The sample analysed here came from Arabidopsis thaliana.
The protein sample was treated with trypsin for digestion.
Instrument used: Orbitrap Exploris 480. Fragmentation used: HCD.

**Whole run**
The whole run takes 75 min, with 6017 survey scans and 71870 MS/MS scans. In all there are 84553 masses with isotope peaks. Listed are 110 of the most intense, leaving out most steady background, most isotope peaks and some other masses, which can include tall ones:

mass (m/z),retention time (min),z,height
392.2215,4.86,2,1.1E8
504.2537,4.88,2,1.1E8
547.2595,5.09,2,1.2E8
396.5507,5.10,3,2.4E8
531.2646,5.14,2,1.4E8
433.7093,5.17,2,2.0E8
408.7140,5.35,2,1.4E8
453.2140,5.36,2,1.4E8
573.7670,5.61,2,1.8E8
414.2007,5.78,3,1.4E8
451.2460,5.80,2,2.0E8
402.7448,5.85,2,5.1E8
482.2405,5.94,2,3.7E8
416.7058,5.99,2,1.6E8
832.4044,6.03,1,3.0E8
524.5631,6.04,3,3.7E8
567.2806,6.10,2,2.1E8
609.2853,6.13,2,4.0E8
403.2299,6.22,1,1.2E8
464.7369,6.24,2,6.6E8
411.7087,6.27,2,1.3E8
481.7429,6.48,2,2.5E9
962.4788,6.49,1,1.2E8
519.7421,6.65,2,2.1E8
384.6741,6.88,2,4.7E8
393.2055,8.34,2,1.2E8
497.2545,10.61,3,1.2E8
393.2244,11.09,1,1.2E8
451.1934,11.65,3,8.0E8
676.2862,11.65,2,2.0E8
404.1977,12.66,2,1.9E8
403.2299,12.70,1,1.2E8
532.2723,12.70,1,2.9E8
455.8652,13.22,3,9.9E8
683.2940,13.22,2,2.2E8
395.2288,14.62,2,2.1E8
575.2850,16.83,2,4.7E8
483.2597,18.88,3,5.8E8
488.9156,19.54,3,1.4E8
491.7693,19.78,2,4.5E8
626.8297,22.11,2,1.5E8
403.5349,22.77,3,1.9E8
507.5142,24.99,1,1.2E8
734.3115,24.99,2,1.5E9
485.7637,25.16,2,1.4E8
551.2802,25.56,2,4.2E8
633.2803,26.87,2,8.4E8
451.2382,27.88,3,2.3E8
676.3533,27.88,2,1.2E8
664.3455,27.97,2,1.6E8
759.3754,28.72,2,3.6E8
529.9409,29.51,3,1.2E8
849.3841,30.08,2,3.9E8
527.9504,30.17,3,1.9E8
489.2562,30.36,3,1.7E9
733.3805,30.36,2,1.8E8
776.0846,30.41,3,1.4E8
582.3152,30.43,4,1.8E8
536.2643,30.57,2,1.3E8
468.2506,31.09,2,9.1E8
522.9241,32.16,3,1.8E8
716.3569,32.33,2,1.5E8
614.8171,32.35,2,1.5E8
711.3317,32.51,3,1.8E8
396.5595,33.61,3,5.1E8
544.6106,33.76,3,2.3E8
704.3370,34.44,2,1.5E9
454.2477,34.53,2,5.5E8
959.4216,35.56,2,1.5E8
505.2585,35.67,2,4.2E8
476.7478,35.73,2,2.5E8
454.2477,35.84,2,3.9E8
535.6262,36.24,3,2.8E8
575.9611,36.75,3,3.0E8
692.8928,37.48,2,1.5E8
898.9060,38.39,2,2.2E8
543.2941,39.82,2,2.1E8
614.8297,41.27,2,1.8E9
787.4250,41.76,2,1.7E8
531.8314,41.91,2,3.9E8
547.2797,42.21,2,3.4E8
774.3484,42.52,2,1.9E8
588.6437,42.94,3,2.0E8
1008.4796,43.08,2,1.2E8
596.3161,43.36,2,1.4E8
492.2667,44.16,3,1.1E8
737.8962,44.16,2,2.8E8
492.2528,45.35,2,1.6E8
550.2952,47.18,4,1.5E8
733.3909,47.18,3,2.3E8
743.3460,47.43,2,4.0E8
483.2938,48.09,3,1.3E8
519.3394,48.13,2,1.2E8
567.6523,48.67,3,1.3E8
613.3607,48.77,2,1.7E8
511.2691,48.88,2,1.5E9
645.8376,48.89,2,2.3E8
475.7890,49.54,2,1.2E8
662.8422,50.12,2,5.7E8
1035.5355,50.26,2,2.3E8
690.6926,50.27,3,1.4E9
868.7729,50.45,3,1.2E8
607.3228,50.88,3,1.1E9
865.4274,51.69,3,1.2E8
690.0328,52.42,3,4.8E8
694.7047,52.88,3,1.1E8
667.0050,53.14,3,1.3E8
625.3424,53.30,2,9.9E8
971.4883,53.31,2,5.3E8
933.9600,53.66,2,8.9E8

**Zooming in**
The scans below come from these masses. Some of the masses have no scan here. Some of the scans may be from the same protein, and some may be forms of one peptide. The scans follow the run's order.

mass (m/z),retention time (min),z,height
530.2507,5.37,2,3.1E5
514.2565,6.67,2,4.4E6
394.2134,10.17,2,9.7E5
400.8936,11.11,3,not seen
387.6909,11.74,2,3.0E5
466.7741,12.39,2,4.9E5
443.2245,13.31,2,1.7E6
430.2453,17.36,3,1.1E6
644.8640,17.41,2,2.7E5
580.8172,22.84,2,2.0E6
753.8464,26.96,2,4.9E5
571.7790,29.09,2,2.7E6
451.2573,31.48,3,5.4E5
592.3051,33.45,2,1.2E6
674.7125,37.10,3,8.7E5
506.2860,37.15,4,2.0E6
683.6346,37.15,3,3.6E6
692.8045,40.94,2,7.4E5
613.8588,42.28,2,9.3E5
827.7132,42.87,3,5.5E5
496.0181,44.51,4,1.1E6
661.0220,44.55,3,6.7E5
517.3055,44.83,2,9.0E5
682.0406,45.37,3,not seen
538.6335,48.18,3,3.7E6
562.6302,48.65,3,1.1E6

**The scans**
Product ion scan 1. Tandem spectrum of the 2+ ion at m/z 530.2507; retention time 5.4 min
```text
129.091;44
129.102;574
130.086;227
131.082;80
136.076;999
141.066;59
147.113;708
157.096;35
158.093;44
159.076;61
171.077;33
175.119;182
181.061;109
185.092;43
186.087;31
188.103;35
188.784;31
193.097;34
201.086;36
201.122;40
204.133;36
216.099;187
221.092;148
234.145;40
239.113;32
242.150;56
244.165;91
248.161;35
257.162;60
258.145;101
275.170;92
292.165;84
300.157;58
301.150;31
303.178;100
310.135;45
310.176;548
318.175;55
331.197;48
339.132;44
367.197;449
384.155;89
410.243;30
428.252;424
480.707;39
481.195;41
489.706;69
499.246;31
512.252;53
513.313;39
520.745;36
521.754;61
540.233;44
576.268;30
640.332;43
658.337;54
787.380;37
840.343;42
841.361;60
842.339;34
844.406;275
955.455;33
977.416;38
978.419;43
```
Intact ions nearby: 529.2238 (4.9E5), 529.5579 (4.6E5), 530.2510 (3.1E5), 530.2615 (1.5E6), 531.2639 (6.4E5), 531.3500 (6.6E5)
What it could be:
1. SQGEETPPSK | 0.99
Protein: hypothetical protein (AT9943_LOCUS10479, A0A7G2EJF0)
Ion assignments: 129.102 is y1-H2O, 130.086 is y1-NH3, 147.113 is y1, 188.103 is a2, 216.099 is b2, 234.145 is y2, 331.197 is y3, 384.155 is b4-H2O, 410.243 is y4-H2O, 428.252 is y4, 640.332 is y6-H2O, 658.337 is y6, 787.380 is y7, 844.406 is y8

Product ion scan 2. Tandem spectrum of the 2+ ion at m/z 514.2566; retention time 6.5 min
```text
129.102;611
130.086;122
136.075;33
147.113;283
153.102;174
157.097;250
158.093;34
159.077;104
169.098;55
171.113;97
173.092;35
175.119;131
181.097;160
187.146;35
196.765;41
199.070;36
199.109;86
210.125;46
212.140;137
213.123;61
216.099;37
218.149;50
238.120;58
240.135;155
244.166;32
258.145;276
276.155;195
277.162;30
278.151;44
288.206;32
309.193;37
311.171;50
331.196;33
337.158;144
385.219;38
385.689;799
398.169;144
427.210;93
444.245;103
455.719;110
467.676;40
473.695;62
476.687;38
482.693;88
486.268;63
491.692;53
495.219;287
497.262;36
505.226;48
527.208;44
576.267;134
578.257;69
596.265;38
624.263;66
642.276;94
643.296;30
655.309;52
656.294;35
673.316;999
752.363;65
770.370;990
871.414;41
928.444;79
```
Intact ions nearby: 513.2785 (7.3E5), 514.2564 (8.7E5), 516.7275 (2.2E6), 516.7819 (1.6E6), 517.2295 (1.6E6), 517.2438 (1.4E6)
What it could be:
1. VGTPPANDEK | 0.99
Protein: Thioredoxin-like protein CDSP32, chloroplastic (CDSP32, Q9SGS4)
Ion assignments: 129.102 is a2, 130.086 is y1-NH3, 147.113 is y1, 157.097 is b2, 159.077 is int(GT), 169.098 is int(PA), 171.113 is int(TP-CO), 181.097 is int(TP-H2O), 199.109 is int(TP), 240.135 is b3-H2O, 258.145 is b3, 276.155 is y2, 337.158 is y6 2+, 385.689 is y7 2+, 398.169 is int(PAND), 427.210 is y8-H2O 2+, 455.719 is y9-H2O 2+, 495.219 is int(PPAND), 505.226 is y4, 527.208 is int(PANDE), 576.267 is y5, 624.263 is int(PPANDE), 655.309 is y6-H2O, 656.294 is y6-NH3, 673.316 is y6, 752.363 is b8, 770.370 is y7, 871.414 is y8, 928.444 is y9

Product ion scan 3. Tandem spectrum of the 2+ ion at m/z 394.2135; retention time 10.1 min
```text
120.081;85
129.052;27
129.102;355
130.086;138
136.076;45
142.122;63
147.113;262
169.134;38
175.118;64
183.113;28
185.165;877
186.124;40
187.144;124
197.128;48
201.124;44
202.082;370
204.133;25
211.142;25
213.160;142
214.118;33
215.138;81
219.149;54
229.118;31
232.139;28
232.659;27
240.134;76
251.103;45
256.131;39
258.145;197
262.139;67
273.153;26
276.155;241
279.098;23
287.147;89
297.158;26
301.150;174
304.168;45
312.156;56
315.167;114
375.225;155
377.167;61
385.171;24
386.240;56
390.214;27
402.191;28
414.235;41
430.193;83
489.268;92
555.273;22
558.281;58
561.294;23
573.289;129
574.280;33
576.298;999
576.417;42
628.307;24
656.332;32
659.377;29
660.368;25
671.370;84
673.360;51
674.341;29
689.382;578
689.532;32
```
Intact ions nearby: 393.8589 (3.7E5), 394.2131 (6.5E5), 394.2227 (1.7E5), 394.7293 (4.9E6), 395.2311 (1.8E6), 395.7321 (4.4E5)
What it could be:
1. ITPVDDK | 0.98
Protein: Aldose 1-epimerase (T23J7.130, Q9STT3)
Ion assignments: 129.102 is y1-H2O, 130.086 is y1-NH3, 147.113 is y1, 187.144 is a2, 197.128 is b2-H2O, 215.138 is b2, 262.139 is y2, 287.147 is y5 2+, 377.167 is y3, 555.273 is y5-H2O, 573.289 is y5, 656.332 is y6-H2O, 674.341 is y6
Probably co-isolated: VLSNVEK, 2+, precursor 394.73. Ions: 213.160 is b2, 276.155 is y2, 375.225 is y3, 414.235 is b4, 489.268 is y4, 576.298 is y5, 689.382 is y6

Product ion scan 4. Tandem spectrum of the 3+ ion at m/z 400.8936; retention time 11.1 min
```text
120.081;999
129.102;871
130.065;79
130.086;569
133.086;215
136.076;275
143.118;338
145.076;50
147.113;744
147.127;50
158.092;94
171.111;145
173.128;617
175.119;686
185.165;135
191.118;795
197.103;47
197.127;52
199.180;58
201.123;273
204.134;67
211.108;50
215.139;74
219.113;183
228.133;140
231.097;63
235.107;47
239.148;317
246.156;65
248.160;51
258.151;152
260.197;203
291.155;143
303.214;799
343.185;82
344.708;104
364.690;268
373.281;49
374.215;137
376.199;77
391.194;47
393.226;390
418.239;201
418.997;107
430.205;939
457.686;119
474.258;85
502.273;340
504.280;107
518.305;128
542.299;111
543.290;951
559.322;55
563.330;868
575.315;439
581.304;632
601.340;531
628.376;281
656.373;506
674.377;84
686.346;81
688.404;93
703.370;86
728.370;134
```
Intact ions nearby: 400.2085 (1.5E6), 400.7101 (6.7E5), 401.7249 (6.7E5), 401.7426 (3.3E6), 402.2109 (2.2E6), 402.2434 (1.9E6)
What it could be: no peptide assigned

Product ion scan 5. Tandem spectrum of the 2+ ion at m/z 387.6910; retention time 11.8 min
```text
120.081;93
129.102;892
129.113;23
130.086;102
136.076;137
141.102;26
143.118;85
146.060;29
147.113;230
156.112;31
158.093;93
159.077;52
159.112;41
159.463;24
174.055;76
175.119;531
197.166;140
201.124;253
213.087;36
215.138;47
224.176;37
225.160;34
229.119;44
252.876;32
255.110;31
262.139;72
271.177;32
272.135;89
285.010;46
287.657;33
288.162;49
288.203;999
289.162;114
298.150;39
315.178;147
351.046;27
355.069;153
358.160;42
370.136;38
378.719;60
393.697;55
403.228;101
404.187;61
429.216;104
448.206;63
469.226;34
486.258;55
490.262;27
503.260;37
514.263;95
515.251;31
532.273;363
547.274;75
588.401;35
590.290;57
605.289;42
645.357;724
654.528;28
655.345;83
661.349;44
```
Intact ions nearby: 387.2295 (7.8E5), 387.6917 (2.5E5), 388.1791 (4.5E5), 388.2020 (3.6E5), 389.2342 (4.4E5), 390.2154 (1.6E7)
What it could be:
1. (+42.01)-AASVDNR | 0.90
Protein: Nitrate reductase [NADH] 2 (NIA2, P11035)
Ion assignments: 129.113 is immonium R, 158.093 is y1-NH3, 175.119 is y1, 272.135 is y2-NH3, 289.162 is y2, 404.187 is y3, 503.260 is y4, 590.290 is y5

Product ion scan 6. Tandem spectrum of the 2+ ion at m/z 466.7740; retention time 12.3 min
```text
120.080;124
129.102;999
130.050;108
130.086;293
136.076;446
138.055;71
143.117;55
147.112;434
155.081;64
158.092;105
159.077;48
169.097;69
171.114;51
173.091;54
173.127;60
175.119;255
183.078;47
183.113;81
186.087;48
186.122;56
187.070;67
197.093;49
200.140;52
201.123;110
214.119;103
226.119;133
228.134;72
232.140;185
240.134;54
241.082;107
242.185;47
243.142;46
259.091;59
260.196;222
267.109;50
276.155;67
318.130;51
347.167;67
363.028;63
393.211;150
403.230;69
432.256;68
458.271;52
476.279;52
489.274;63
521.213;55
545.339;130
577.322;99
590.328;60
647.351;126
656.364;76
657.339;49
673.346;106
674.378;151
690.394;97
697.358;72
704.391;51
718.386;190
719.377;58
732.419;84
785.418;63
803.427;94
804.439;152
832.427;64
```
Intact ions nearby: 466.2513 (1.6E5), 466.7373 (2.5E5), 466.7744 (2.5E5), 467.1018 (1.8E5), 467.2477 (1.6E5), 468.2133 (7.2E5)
What it could be:
1. KNITTDLK | 0.99
Protein: Mitochondrial outer membrane protein porin 1 (VDAC1, Q9SRH5)
Ion assignments: 129.102 is y1-H2O, 130.086 is y1-NH3, 147.112 is y1, 226.119 is b2-NH3, 242.185 is y2-H2O, 243.142 is b2, 260.196 is y2, 318.130 is int(TTD), 476.279 is y4, 577.322 is y5, 673.346 is b6, 690.394 is y6, 804.439 is y7

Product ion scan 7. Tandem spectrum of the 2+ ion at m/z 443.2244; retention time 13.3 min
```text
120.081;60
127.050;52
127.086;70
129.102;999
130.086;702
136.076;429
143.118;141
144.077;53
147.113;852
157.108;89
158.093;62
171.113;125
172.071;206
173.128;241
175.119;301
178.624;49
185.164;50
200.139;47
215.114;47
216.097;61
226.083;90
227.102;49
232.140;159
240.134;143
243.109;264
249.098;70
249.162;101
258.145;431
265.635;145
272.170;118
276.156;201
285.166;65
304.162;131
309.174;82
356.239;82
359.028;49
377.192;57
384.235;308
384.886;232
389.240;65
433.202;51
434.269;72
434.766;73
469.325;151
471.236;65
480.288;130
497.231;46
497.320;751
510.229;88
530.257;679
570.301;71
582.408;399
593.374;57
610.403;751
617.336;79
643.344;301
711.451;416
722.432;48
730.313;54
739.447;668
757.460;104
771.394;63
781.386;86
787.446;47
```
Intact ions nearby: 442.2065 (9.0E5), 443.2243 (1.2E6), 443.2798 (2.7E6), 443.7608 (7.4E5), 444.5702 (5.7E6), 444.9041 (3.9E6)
What it could be:
1. NGALPEER | 0.99
Protein: Urease accessory protein G (AT9943_LOCUS8474, A0A7G2EHD2)
Ion assignments: 144.077 is a2, 157.108 is y1-H2O, 158.093 is y1-NH3, 172.071 is b2, 175.119 is y1, 215.114 is a3, 226.083 is b3-NH3, 243.109 is b3, 265.635 is y4 2+, 304.162 is y2, 377.192 is y7-H2O 2+, 433.202 is y3, 530.257 is y4, 643.344 is y5, 771.394 is y7

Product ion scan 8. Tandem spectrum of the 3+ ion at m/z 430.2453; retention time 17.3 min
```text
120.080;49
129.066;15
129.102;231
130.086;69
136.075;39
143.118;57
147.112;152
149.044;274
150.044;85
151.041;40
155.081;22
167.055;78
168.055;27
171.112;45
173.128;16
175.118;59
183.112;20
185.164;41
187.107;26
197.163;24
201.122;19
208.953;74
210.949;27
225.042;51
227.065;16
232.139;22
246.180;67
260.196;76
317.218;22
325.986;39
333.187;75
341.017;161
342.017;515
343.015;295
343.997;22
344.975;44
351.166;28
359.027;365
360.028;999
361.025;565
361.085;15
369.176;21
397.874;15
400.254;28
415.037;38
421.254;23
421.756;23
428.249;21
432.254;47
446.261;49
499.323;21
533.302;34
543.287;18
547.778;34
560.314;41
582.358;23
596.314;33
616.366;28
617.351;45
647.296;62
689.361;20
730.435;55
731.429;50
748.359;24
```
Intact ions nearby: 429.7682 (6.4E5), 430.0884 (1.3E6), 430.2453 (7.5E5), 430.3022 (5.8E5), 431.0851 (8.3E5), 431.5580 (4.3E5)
What it could be:
1. KTAVVTEQVTGR | 0.90
Protein: Aldose 1-epimerase (T23J7.130, Q9STT3)
Ion assignments: 175.118 is y1, 232.139 is y2, 333.187 is y3, 400.254 is b4, 432.254 is y4, 499.323 is b5, 543.287 is y5-NH3, 560.314 is y5, 582.358 is b6-H2O, 689.361 is y6

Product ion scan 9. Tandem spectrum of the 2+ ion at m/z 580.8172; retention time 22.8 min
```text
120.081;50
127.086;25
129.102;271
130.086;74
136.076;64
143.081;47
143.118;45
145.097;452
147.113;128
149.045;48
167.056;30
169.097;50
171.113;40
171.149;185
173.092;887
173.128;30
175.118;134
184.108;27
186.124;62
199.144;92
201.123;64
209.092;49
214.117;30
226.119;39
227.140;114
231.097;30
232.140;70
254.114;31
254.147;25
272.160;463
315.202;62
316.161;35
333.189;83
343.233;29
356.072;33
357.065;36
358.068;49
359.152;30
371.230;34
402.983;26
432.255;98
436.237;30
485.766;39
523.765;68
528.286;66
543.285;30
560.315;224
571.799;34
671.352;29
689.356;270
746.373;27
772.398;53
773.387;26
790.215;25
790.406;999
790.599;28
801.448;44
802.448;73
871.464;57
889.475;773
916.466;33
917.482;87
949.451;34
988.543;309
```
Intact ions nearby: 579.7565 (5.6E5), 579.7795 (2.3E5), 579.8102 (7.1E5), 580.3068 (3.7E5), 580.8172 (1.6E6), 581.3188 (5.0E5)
Compared with scan 8, this peptide measures about 128.09 Da lighter. Shared peaks include scan 8's y1, y2, y3, y4, y5 and y6. Moved by the same mass: scan 8's b4 to 272.160 (b3 here), b5 to 371.230 (b4 here).
What it could be:
1. TAVVTEQVTGR | 0.99
Protein: Aldose 1-epimerase (T23J7.130, Q9STT3)
Ion assignments: 143.118 is int(AV-CO), 145.097 is a2, 171.113 is int(AV), 171.149 is int(VV-CO), 173.092 is b2, 173.128 is int(VT-CO), 175.118 is y1, 199.144 is int(VV), 201.123 is int(VT), 231.097 is int(TE), 232.140 is y2, 254.147 is b3-H2O, 272.160 is b3, 316.161 is y3-NH3, 333.189 is y3, 343.233 is a4, 371.230 is b4, 432.255 is y4, 436.237 is y8-H2O 2+, 485.766 is y9-H2O 2+, 543.285 is y5-NH3, 560.315 is y5, 671.352 is y6-H2O, 689.356 is y6, 772.398 is y7-H2O, 773.387 is y7-NH3, 790.406 is y7, 871.464 is y8-H2O, 889.475 is y8, 988.543 is y9

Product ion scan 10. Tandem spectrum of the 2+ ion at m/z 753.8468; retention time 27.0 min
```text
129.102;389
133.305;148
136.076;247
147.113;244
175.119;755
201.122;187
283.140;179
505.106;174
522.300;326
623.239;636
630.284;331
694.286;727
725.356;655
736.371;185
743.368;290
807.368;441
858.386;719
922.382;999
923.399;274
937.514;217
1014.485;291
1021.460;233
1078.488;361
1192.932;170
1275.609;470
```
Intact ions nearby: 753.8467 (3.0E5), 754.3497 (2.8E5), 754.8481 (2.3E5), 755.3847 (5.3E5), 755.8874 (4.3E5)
What it could be:
1. LSNNGVDLAGDM(+15.99)ER | 0.99
Protein: BTB/POZ domain-containing protein SR1IP1 (SR1IP1, Q66GP0)
Ion assignments: 175.119 is y1, 201.122 is b2, 623.239 is y5, 630.284 is y6-CH4SO, 694.286 is y6, 743.368 is y7-CH4SO, 807.368 is y7, 922.382 is y8, 1014.485 is y10-CH4SO, 1021.460 is y9, 1078.488 is y10

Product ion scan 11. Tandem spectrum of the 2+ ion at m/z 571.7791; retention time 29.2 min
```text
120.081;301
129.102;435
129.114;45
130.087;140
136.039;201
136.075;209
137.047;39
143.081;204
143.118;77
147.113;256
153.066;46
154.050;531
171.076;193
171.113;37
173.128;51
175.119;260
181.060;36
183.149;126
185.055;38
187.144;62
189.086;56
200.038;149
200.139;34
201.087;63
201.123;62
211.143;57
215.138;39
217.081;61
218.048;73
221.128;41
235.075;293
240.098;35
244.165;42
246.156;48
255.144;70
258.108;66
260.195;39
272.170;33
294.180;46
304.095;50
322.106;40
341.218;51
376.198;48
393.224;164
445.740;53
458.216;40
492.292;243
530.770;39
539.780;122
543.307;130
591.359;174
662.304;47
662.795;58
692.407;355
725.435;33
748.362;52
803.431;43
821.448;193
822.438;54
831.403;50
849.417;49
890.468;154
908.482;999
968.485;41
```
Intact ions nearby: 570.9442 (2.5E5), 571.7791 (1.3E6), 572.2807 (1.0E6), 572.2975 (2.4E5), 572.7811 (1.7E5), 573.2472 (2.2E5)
What it could be:
1. SM(+15.99)SETVVFAR | 0.99
Protein: Thioredoxin-like protein CDSP32, chloroplastic (CDSP32, Q9SGS4)
Ion assignments: 120.081 is immonium F, 129.114 is immonium R, 171.076 is b2-CH4SO, 173.128 is int(TV-CO), 175.119 is y1, 189.086 is int(SE-CO), 201.123 is int(TV), 217.081 is int(SE), 235.075 is b2, 246.156 is y2, 258.108 is b3-CH4SO, 304.095 is b3-H2O, 322.106 is b3, 376.198 is y3-NH3, 393.224 is y3, 445.740 is y8-H2O 2+, 492.292 is y4, 539.780 is precursor-CH4SO 2+, 591.359 is y5, 692.407 is y6, 821.448 is y7, 890.468 is y8-H2O, 908.482 is y8

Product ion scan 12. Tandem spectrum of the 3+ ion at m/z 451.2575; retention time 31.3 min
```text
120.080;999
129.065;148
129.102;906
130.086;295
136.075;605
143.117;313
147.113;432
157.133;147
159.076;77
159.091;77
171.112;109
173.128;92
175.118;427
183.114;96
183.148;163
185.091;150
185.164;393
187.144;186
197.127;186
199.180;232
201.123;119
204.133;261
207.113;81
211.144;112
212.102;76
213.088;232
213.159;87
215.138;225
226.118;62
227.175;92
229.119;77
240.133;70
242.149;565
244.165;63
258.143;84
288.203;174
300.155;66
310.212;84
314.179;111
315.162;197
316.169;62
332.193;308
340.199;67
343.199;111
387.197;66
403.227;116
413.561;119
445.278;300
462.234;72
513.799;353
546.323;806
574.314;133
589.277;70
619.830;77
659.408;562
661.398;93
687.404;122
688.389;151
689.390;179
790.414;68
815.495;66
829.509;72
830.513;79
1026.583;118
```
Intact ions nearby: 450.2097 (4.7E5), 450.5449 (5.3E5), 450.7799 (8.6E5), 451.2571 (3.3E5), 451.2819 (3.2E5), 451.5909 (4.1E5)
What it could be:
1. IPDPNKIEIGQK | 0.99
Protein: LysM domain-containing GPI-anchored protein 2 (LYM2, O23006)
Ion assignments: 129.102 is y1-H2O, 130.086 is y1-NH3, 147.113 is y1, 183.148 is a2, 211.144 is b2, 258.143 is y2-NH3, 300.155 is int(EIG), 314.179 is y3-H2O, 315.162 is y3-NH3, 332.193 is y3, 340.199 is int(PNK), 413.561 is y11 3+, 445.278 is y4, 513.799 is y9 2+, 574.314 is y5, 619.830 is y11 2+, 687.404 is y6, 815.495 is y7, 1026.583 is y9
Probably co-isolated: AGLITIQGK, 2+, precursor 450.78. Ions: 129.065 is b2, 204.133 is y2, 242.149 is b3, 546.323 is y5, 659.408 is y6, 829.509 is y8

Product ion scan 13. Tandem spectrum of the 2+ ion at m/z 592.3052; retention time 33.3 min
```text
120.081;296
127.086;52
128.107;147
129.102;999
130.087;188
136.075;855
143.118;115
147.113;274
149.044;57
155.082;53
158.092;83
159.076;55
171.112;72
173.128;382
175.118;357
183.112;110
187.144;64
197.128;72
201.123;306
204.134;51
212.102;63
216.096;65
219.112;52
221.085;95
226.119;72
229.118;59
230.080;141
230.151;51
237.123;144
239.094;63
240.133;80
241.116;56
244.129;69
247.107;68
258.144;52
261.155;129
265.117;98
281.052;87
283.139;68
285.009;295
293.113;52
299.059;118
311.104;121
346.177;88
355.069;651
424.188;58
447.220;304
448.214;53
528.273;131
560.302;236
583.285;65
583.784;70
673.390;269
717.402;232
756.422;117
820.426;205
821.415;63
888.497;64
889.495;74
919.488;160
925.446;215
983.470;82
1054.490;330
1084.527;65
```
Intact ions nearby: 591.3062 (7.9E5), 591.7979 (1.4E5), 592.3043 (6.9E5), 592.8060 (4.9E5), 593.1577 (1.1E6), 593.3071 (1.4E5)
What it could be:
1. VTYM(+15.99)LIGENK | 0.99
Protein: Aldose 1-epimerase (T23J7.130, Q9STT3)
Ion assignments: 129.102 is y1-H2O, 130.087 is y1-NH3, 136.075 is immonium Y, 147.113 is y1, 173.128 is a2, 183.112 is b2-H2O, 201.123 is b2, 244.129 is y2-NH3, 261.155 is y2, 346.177 is b3-H2O, 424.188 is int(YM(+15.99)L), 447.220 is y4, 560.302 is y5, 583.784 is precursor-NH3 2+, 673.390 is y6, 756.422 is y7-CH4SO, 820.426 is y7, 919.488 is y8-CH4SO, 983.470 is y8, 1084.527 is y9

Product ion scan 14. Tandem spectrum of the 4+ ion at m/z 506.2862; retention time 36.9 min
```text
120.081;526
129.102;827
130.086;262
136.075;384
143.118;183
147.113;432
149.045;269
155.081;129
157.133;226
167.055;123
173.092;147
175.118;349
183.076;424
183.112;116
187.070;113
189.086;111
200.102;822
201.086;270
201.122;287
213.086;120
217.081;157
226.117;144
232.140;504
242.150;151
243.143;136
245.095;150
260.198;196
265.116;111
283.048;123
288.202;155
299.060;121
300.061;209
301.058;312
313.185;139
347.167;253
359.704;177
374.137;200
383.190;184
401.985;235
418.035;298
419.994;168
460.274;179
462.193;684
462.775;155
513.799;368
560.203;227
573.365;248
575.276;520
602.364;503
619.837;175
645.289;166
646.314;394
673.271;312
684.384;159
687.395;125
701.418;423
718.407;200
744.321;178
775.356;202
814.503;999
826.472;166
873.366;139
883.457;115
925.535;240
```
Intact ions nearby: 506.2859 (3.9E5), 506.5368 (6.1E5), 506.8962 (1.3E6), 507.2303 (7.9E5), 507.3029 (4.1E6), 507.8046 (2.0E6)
Compared with scan 12, this peptide measures about 670.37 Da heavier. The peaks in common include that scan's y1, y6, y9 2+ and y11 2+.
What it could be:
1. ISEVNKIPDPNKIEIGQK | 0.90
Protein: LysM domain-containing GPI-anchored protein 2 (LYM2, O23006)
Ion assignments: 129.102 is y1-H2O, 130.086 is y1-NH3, 147.113 is y1, 183.112 is b2-H2O, 201.122 is b2, 513.799 is y9 2+, 619.837 is y11 2+, 687.395 is y6

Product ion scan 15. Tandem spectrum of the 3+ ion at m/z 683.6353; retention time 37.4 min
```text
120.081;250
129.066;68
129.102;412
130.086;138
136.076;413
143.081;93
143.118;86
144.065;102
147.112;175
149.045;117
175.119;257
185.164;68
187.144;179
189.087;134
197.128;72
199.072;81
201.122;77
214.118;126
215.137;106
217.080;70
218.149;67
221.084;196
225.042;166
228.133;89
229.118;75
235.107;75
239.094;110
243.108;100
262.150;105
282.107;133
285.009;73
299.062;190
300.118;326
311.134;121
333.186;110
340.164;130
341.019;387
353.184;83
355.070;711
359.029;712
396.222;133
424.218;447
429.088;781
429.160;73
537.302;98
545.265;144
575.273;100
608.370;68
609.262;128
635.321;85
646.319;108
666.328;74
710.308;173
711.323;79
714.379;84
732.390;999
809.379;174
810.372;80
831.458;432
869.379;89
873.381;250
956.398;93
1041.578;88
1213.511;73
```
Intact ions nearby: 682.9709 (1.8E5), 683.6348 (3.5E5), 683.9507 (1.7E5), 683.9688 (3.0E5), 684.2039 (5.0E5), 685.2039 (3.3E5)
What it could be:
1. DTTLNGAVEQM(+15.99)YTEM(+15.99)ASR | 0.90
Protein: Urease accessory protein G (AT9943_LOCUS8474, A0A7G2EHD2) (or a close relative)
Ion assignments: 136.076 is immonium Y, 175.119 is y1, 189.087 is a2, 199.072 is b2-H2O, 217.080 is b2, 262.150 is y2, 300.118 is b3-H2O, 333.186 is y3, 545.265 is b5, 609.262 is y5, 710.308 is y6, 809.379 is y7-CH4SO, 873.381 is y7, 1213.511 is y10-CH4SO

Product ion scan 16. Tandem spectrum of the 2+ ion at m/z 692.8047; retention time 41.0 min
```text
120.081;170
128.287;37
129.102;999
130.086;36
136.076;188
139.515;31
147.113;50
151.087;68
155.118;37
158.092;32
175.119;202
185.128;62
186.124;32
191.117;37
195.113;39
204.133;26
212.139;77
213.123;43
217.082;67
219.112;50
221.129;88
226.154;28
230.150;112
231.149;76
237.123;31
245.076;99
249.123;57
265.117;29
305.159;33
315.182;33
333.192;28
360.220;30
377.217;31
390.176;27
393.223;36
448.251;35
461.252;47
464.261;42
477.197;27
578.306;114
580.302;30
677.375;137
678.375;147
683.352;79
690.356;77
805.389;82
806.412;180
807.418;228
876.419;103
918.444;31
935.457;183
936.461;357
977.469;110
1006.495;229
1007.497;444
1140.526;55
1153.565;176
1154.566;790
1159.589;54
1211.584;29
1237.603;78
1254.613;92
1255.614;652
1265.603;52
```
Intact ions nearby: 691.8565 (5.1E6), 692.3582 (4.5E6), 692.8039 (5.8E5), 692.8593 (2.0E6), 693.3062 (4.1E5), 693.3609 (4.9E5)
What it could be:
1. DEYTADSWIER | 0.90
Protein: Nitrate reductase [NADH] 2 (NIA2, P11035)
Ion assignments: 136.076 is immonium Y, 158.092 is y1-NH3, 175.119 is y1, 217.082 is a2, 245.076 is b2, 690.356 is y5, 805.389 is y6, 876.419 is y7, 977.469 is y8, 1140.526 is y9

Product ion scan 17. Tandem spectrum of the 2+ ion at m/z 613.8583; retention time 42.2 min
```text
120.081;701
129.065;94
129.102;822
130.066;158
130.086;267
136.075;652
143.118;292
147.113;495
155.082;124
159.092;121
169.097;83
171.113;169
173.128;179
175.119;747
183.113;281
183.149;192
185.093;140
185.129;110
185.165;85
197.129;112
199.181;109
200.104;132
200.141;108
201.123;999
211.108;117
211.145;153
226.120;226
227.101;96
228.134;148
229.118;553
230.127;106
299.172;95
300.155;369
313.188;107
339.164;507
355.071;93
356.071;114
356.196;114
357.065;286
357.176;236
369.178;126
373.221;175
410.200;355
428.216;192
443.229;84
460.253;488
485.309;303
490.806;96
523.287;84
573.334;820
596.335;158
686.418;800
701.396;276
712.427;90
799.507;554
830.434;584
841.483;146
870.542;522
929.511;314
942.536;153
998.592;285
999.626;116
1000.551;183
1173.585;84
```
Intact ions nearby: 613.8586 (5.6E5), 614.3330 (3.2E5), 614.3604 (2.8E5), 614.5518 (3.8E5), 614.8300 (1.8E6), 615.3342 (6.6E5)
What it could be:
1. EVQALILSPTR | 0.99
Protein: Eukaryotic initiation factor 4A-III homolog (EIF4A3, Q94A52)
Ion assignments: 175.119 is y1, 185.093 is int(SP), 185.129 is int(AL), 200.104 is int(QA), 200.141 is int(VQ-CO), 201.123 is a2, 211.108 is b2-H2O, 228.134 is int(VQ), 229.118 is b2, 299.172 is int(VQA), 313.188 is int(QAL), 339.164 is b3-H2O, 356.196 is y3-NH3, 357.176 is b3, 373.221 is y3, 410.200 is b4-H2O, 428.216 is b4, 443.229 is y4-NH3, 460.253 is y4, 490.806 is y9-H2O 2+, 523.287 is b5-H2O, 573.334 is y5, 686.418 is y6, 799.507 is y7, 870.542 is y8, 998.592 is y9

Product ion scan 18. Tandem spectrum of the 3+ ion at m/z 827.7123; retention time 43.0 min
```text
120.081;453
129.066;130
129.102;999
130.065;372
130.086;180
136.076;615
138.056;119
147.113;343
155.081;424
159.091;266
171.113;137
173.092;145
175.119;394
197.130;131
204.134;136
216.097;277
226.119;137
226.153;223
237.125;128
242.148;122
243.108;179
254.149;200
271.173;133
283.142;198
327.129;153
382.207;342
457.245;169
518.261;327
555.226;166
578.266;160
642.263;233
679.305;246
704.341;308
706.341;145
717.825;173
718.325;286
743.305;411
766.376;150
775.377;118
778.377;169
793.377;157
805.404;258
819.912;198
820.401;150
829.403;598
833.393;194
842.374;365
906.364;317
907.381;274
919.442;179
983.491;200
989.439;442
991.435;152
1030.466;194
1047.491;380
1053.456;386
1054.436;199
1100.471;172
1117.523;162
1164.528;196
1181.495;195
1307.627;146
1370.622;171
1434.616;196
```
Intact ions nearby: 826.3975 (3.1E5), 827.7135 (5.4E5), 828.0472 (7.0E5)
What it could be:
1. KM(+15.99)ELWTNQPGVQFYTSNM(+31.99)MK | 0.55
2. KM(+15.99)ELWTNQPGVQFYTSNMM(+31.99)K | 0.30
These differ only in where the modification sits.
Protein: Aldose 1-epimerase (T23J7.130, Q9STT3)
Ion assignments under the best match: 120.081 is immonium F, 129.102 is y1-H2O, 130.086 is y1-NH3, 136.076 is immonium Y, 147.113 is y1, 159.091 is immonium W, 254.149 is int(PGV), 283.142 is int(QPG), 382.207 is int(QPGV), 518.261 is b4, 555.226 is y4, 642.263 is y5, 704.341 is b5, 706.341 is b12-NH3 2+, 717.825 is y12 2+, 718.325 is y12 2+ M+1, 743.305 is y6, 805.404 is b6, 906.364 is y7, 919.442 is b7, 983.491 is b8-CH4SO, 1030.466 is b8-NH3, 1047.491 is b8, 1053.456 is y8, 1181.495 is y9, 1434.616 is y12

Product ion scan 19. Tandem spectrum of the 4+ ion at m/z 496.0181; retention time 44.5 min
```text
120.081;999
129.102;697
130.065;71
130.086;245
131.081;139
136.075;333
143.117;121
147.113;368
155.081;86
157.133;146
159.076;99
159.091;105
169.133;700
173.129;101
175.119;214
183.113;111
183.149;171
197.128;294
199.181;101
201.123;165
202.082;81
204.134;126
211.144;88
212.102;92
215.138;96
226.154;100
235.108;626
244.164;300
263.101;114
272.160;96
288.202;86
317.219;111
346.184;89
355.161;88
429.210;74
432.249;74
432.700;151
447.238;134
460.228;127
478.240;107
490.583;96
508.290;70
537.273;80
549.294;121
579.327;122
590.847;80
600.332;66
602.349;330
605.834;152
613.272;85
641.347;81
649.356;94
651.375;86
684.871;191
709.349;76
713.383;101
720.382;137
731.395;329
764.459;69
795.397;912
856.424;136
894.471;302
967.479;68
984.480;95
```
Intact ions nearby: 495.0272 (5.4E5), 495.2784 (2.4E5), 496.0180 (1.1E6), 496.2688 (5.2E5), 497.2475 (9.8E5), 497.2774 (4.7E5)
What it could be:
1. VNSAGIASALIQHEW(+31.99)KPK | 0.85
Protein: Mitochondrial outer membrane protein porin 1 (VDAC1, Q9SRH5)
Ion assignments: 129.102 is y1-H2O, 130.086 is y1-NH3, 147.113 is y1, 159.091 is immonium W, 226.154 is y2-H2O, 244.164 is y2, 355.161 is b4-NH3, 429.210 is b5, 549.294 is y8 2+, 605.834 is y9 2+, 641.347 is y10 2+, 684.871 is y11 2+, 720.382 is y12 2+, 856.424 is y6, 967.479 is y7-NH3, 984.480 is y7

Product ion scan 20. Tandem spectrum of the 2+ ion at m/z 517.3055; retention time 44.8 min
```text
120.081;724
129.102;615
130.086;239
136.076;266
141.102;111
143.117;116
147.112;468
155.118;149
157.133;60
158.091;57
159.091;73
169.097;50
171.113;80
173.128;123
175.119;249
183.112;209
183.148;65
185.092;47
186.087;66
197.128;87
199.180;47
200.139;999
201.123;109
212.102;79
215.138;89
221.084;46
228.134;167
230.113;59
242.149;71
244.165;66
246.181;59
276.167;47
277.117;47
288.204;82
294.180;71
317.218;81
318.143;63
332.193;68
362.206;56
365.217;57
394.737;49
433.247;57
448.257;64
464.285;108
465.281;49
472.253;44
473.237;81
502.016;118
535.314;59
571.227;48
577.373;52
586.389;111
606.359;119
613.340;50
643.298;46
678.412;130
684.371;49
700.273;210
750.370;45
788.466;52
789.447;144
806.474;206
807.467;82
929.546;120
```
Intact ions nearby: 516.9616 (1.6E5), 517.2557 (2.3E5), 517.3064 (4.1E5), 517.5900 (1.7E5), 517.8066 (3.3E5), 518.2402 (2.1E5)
What it could be:
1. NIQTLFAVK | 0.99
Protein: LysM domain-containing GPI-anchored protein 2 (LYM2, O23006)
Ion assignments: 120.081 is immonium F, 129.102 is y1-H2O, 130.086 is y1-NH3, 143.117 is int(AV-CO), 147.112 is y1, 171.113 is int(AV), 197.128 is int(TL-H2O), 200.139 is a2, 212.102 is int(QT-H2O), 215.138 is int(TL), 228.134 is b2, 230.113 is int(QT), 242.149 is int(IQ), 246.181 is y2, 317.218 is y3, 332.193 is int(LFA), 362.206 is int(TLF), 394.737 is y7-H2O 2+, 433.247 is int(TLFA), 464.285 is y4, 577.373 is y5, 678.412 is y6, 788.466 is y7-H2O, 789.447 is y7-NH3, 806.474 is y7

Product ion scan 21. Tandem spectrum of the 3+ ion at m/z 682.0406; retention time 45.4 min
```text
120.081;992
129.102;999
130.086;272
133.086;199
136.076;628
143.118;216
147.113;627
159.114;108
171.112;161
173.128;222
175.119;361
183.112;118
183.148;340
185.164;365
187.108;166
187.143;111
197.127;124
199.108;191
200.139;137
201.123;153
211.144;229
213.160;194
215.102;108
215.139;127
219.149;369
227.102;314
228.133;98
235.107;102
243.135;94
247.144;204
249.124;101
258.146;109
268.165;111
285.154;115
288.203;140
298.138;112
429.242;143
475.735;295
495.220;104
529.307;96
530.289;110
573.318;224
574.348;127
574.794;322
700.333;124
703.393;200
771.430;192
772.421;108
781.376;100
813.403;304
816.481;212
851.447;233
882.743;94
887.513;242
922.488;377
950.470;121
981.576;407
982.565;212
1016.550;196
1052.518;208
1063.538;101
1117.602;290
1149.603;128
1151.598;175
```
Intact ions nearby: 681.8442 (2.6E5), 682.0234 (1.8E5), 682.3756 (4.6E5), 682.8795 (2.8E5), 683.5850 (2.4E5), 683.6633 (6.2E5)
What it could be:
1. KQEDQAIHIPLPTPLSEK | 0.90
Protein: Nuclear transport factor 2 (NTF2) family protein with RNA binding (RRM-RBD-RNP motifs) domain-containing protein (At3g25150, F4J8X6)
Ion assignments: 120.081 is b2-H2O 2+, 129.102 is y1-H2O, 130.086 is y1-NH3, 147.113 is y1, 258.146 is y2-H2O, 475.735 is b8 2+, 573.318 is y5, 700.333 is b6, 771.430 is y7, 813.403 is b7, 950.470 is b8, 981.576 is y9, 1063.538 is b9

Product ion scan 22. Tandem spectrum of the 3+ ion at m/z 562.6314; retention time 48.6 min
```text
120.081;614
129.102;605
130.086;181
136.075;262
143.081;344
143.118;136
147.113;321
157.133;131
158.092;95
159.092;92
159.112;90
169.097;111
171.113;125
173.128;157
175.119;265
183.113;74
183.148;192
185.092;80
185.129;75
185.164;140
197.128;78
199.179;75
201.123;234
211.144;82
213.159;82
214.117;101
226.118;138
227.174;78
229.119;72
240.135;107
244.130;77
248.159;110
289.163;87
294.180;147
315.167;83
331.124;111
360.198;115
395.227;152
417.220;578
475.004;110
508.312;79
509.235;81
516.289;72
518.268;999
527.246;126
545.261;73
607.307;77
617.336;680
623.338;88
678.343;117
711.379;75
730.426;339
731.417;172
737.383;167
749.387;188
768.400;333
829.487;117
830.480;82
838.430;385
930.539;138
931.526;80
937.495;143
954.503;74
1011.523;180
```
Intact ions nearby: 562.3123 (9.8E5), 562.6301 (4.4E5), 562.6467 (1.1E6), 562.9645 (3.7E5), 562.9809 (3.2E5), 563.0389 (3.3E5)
What it could be:
1. DKYSLAAVTNDIFTK | 0.99
Protein: Urease accessory protein G (AT9943_LOCUS8474, A0A7G2EHD2)
Ion assignments: 120.081 is immonium F, 129.102 is y1-H2O, 130.086 is y1-NH3, 136.075 is immonium Y, 147.113 is y1, 226.118 is b2-H2O, 244.130 is b2, 248.159 is y2, 315.167 is int(VTN), 331.124 is int(TND), 395.227 is y3, 508.312 is y4, 607.307 is b5, 623.338 is y5, 678.343 is b6, 737.383 is y6, 749.387 is b7, 838.430 is y7, 937.495 is y8

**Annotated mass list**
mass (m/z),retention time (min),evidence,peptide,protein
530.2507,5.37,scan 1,SQGEETPPSK,hypothetical protein (A0A7G2EJF0)
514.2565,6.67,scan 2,VGTPPANDEK,CDSP32
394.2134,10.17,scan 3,ITPVDDK,T23J7.130
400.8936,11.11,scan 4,unassigned,-
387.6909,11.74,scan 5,(+42.01)-AASVDNR,NIA2
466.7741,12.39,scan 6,KNITTDLK,VDAC1
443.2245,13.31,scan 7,NGALPEER,Urease accessory protein G (A0A7G2EHD2)
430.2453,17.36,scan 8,KTAVVTEQVTGR,T23J7.130
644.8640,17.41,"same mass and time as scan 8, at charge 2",KTAVVTEQVTGR,T23J7.130
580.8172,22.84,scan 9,TAVVTEQVTGR,T23J7.130
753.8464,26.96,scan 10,LSNNGVDLAGDM(+15.99)ER,SR1IP1
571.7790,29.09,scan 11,SM(+15.99)SETVVFAR,CDSP32
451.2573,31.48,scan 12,IPDPNKIEIGQK,LYM2
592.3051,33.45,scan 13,VTYM(+15.99)LIGENK,T23J7.130
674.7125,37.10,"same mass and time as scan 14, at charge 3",ISEVNKIPDPNKIEIGQK,LYM2
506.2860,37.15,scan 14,ISEVNKIPDPNKIEIGQK,LYM2
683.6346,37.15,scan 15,DTTLNGAVEQM(+15.99)YTEM(+15.99)ASR,Urease accessory protein G (A0A7G2EHD2) (or a close relative)
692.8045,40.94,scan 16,DEYTADSWIER,NIA2
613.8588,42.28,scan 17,EVQALILSPTR,EIF4A3
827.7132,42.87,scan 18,KM(+15.99)ELWTNQPGVQFYTSNM(+31.99)MK (site uncertain),T23J7.130
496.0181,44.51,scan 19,VNSAGIASALIQHEW(+31.99)KPK,VDAC1
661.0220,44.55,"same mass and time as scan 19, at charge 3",VNSAGIASALIQHEW(+31.99)KPK,VDAC1
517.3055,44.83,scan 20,NIQTLFAVK,LYM2
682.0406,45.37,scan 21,KQEDQAIHIPLPTPLSEK,Nuclear transport factor 2 (NTF2) family protein with RNA binding (RRM-RBD-RNP motifs) domain-containing protein (F4J8X6)
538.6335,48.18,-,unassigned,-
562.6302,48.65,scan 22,DKYSLAAVTNDIFTK,Urease accessory protein G (A0A7G2EHD2)

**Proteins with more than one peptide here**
- Scans 2 and 11: 2 peptides of Thioredoxin-like protein CDSP32, chloroplastic (CDSP32, Q9SGS4). These scans cover residues 65-74 and 235-244 of its 302 residues.
- Scans 3, 8, 9, 13 and 18: 5 peptides of Aldose 1-epimerase (T23J7.130, Q9STT3). These scans cover residues 162-171, 217-223 and 273-304 of its 358 residues.
- Scans 5 and 16: 2 peptides of Nitrate reductase [NADH] 2 (NIA2, P11035). These scans cover residues 2-8 and 97-107 of its 917 residues.
- Scans 6 and 19: 2 peptides of Mitochondrial outer membrane protein porin 1 (VDAC1, Q9SRH5). These scans cover residues 63-70 and 231-248 of its 276 residues.
- Scans 7, 15 and 22: 3 peptides of Urease accessory protein G (AT9943_LOCUS8474, A0A7G2EHD2). These scans cover residues 98-115, 259-273 and 282-289 of its 435 residues. 1 of the peptides could also come from a close relative.
- Scans 12, 14 and 20: 3 peptides of LysM domain-containing GPI-anchored protein 2 (LYM2, O23006). These scans cover residues 54-62 and 135-152 of its 350 residues.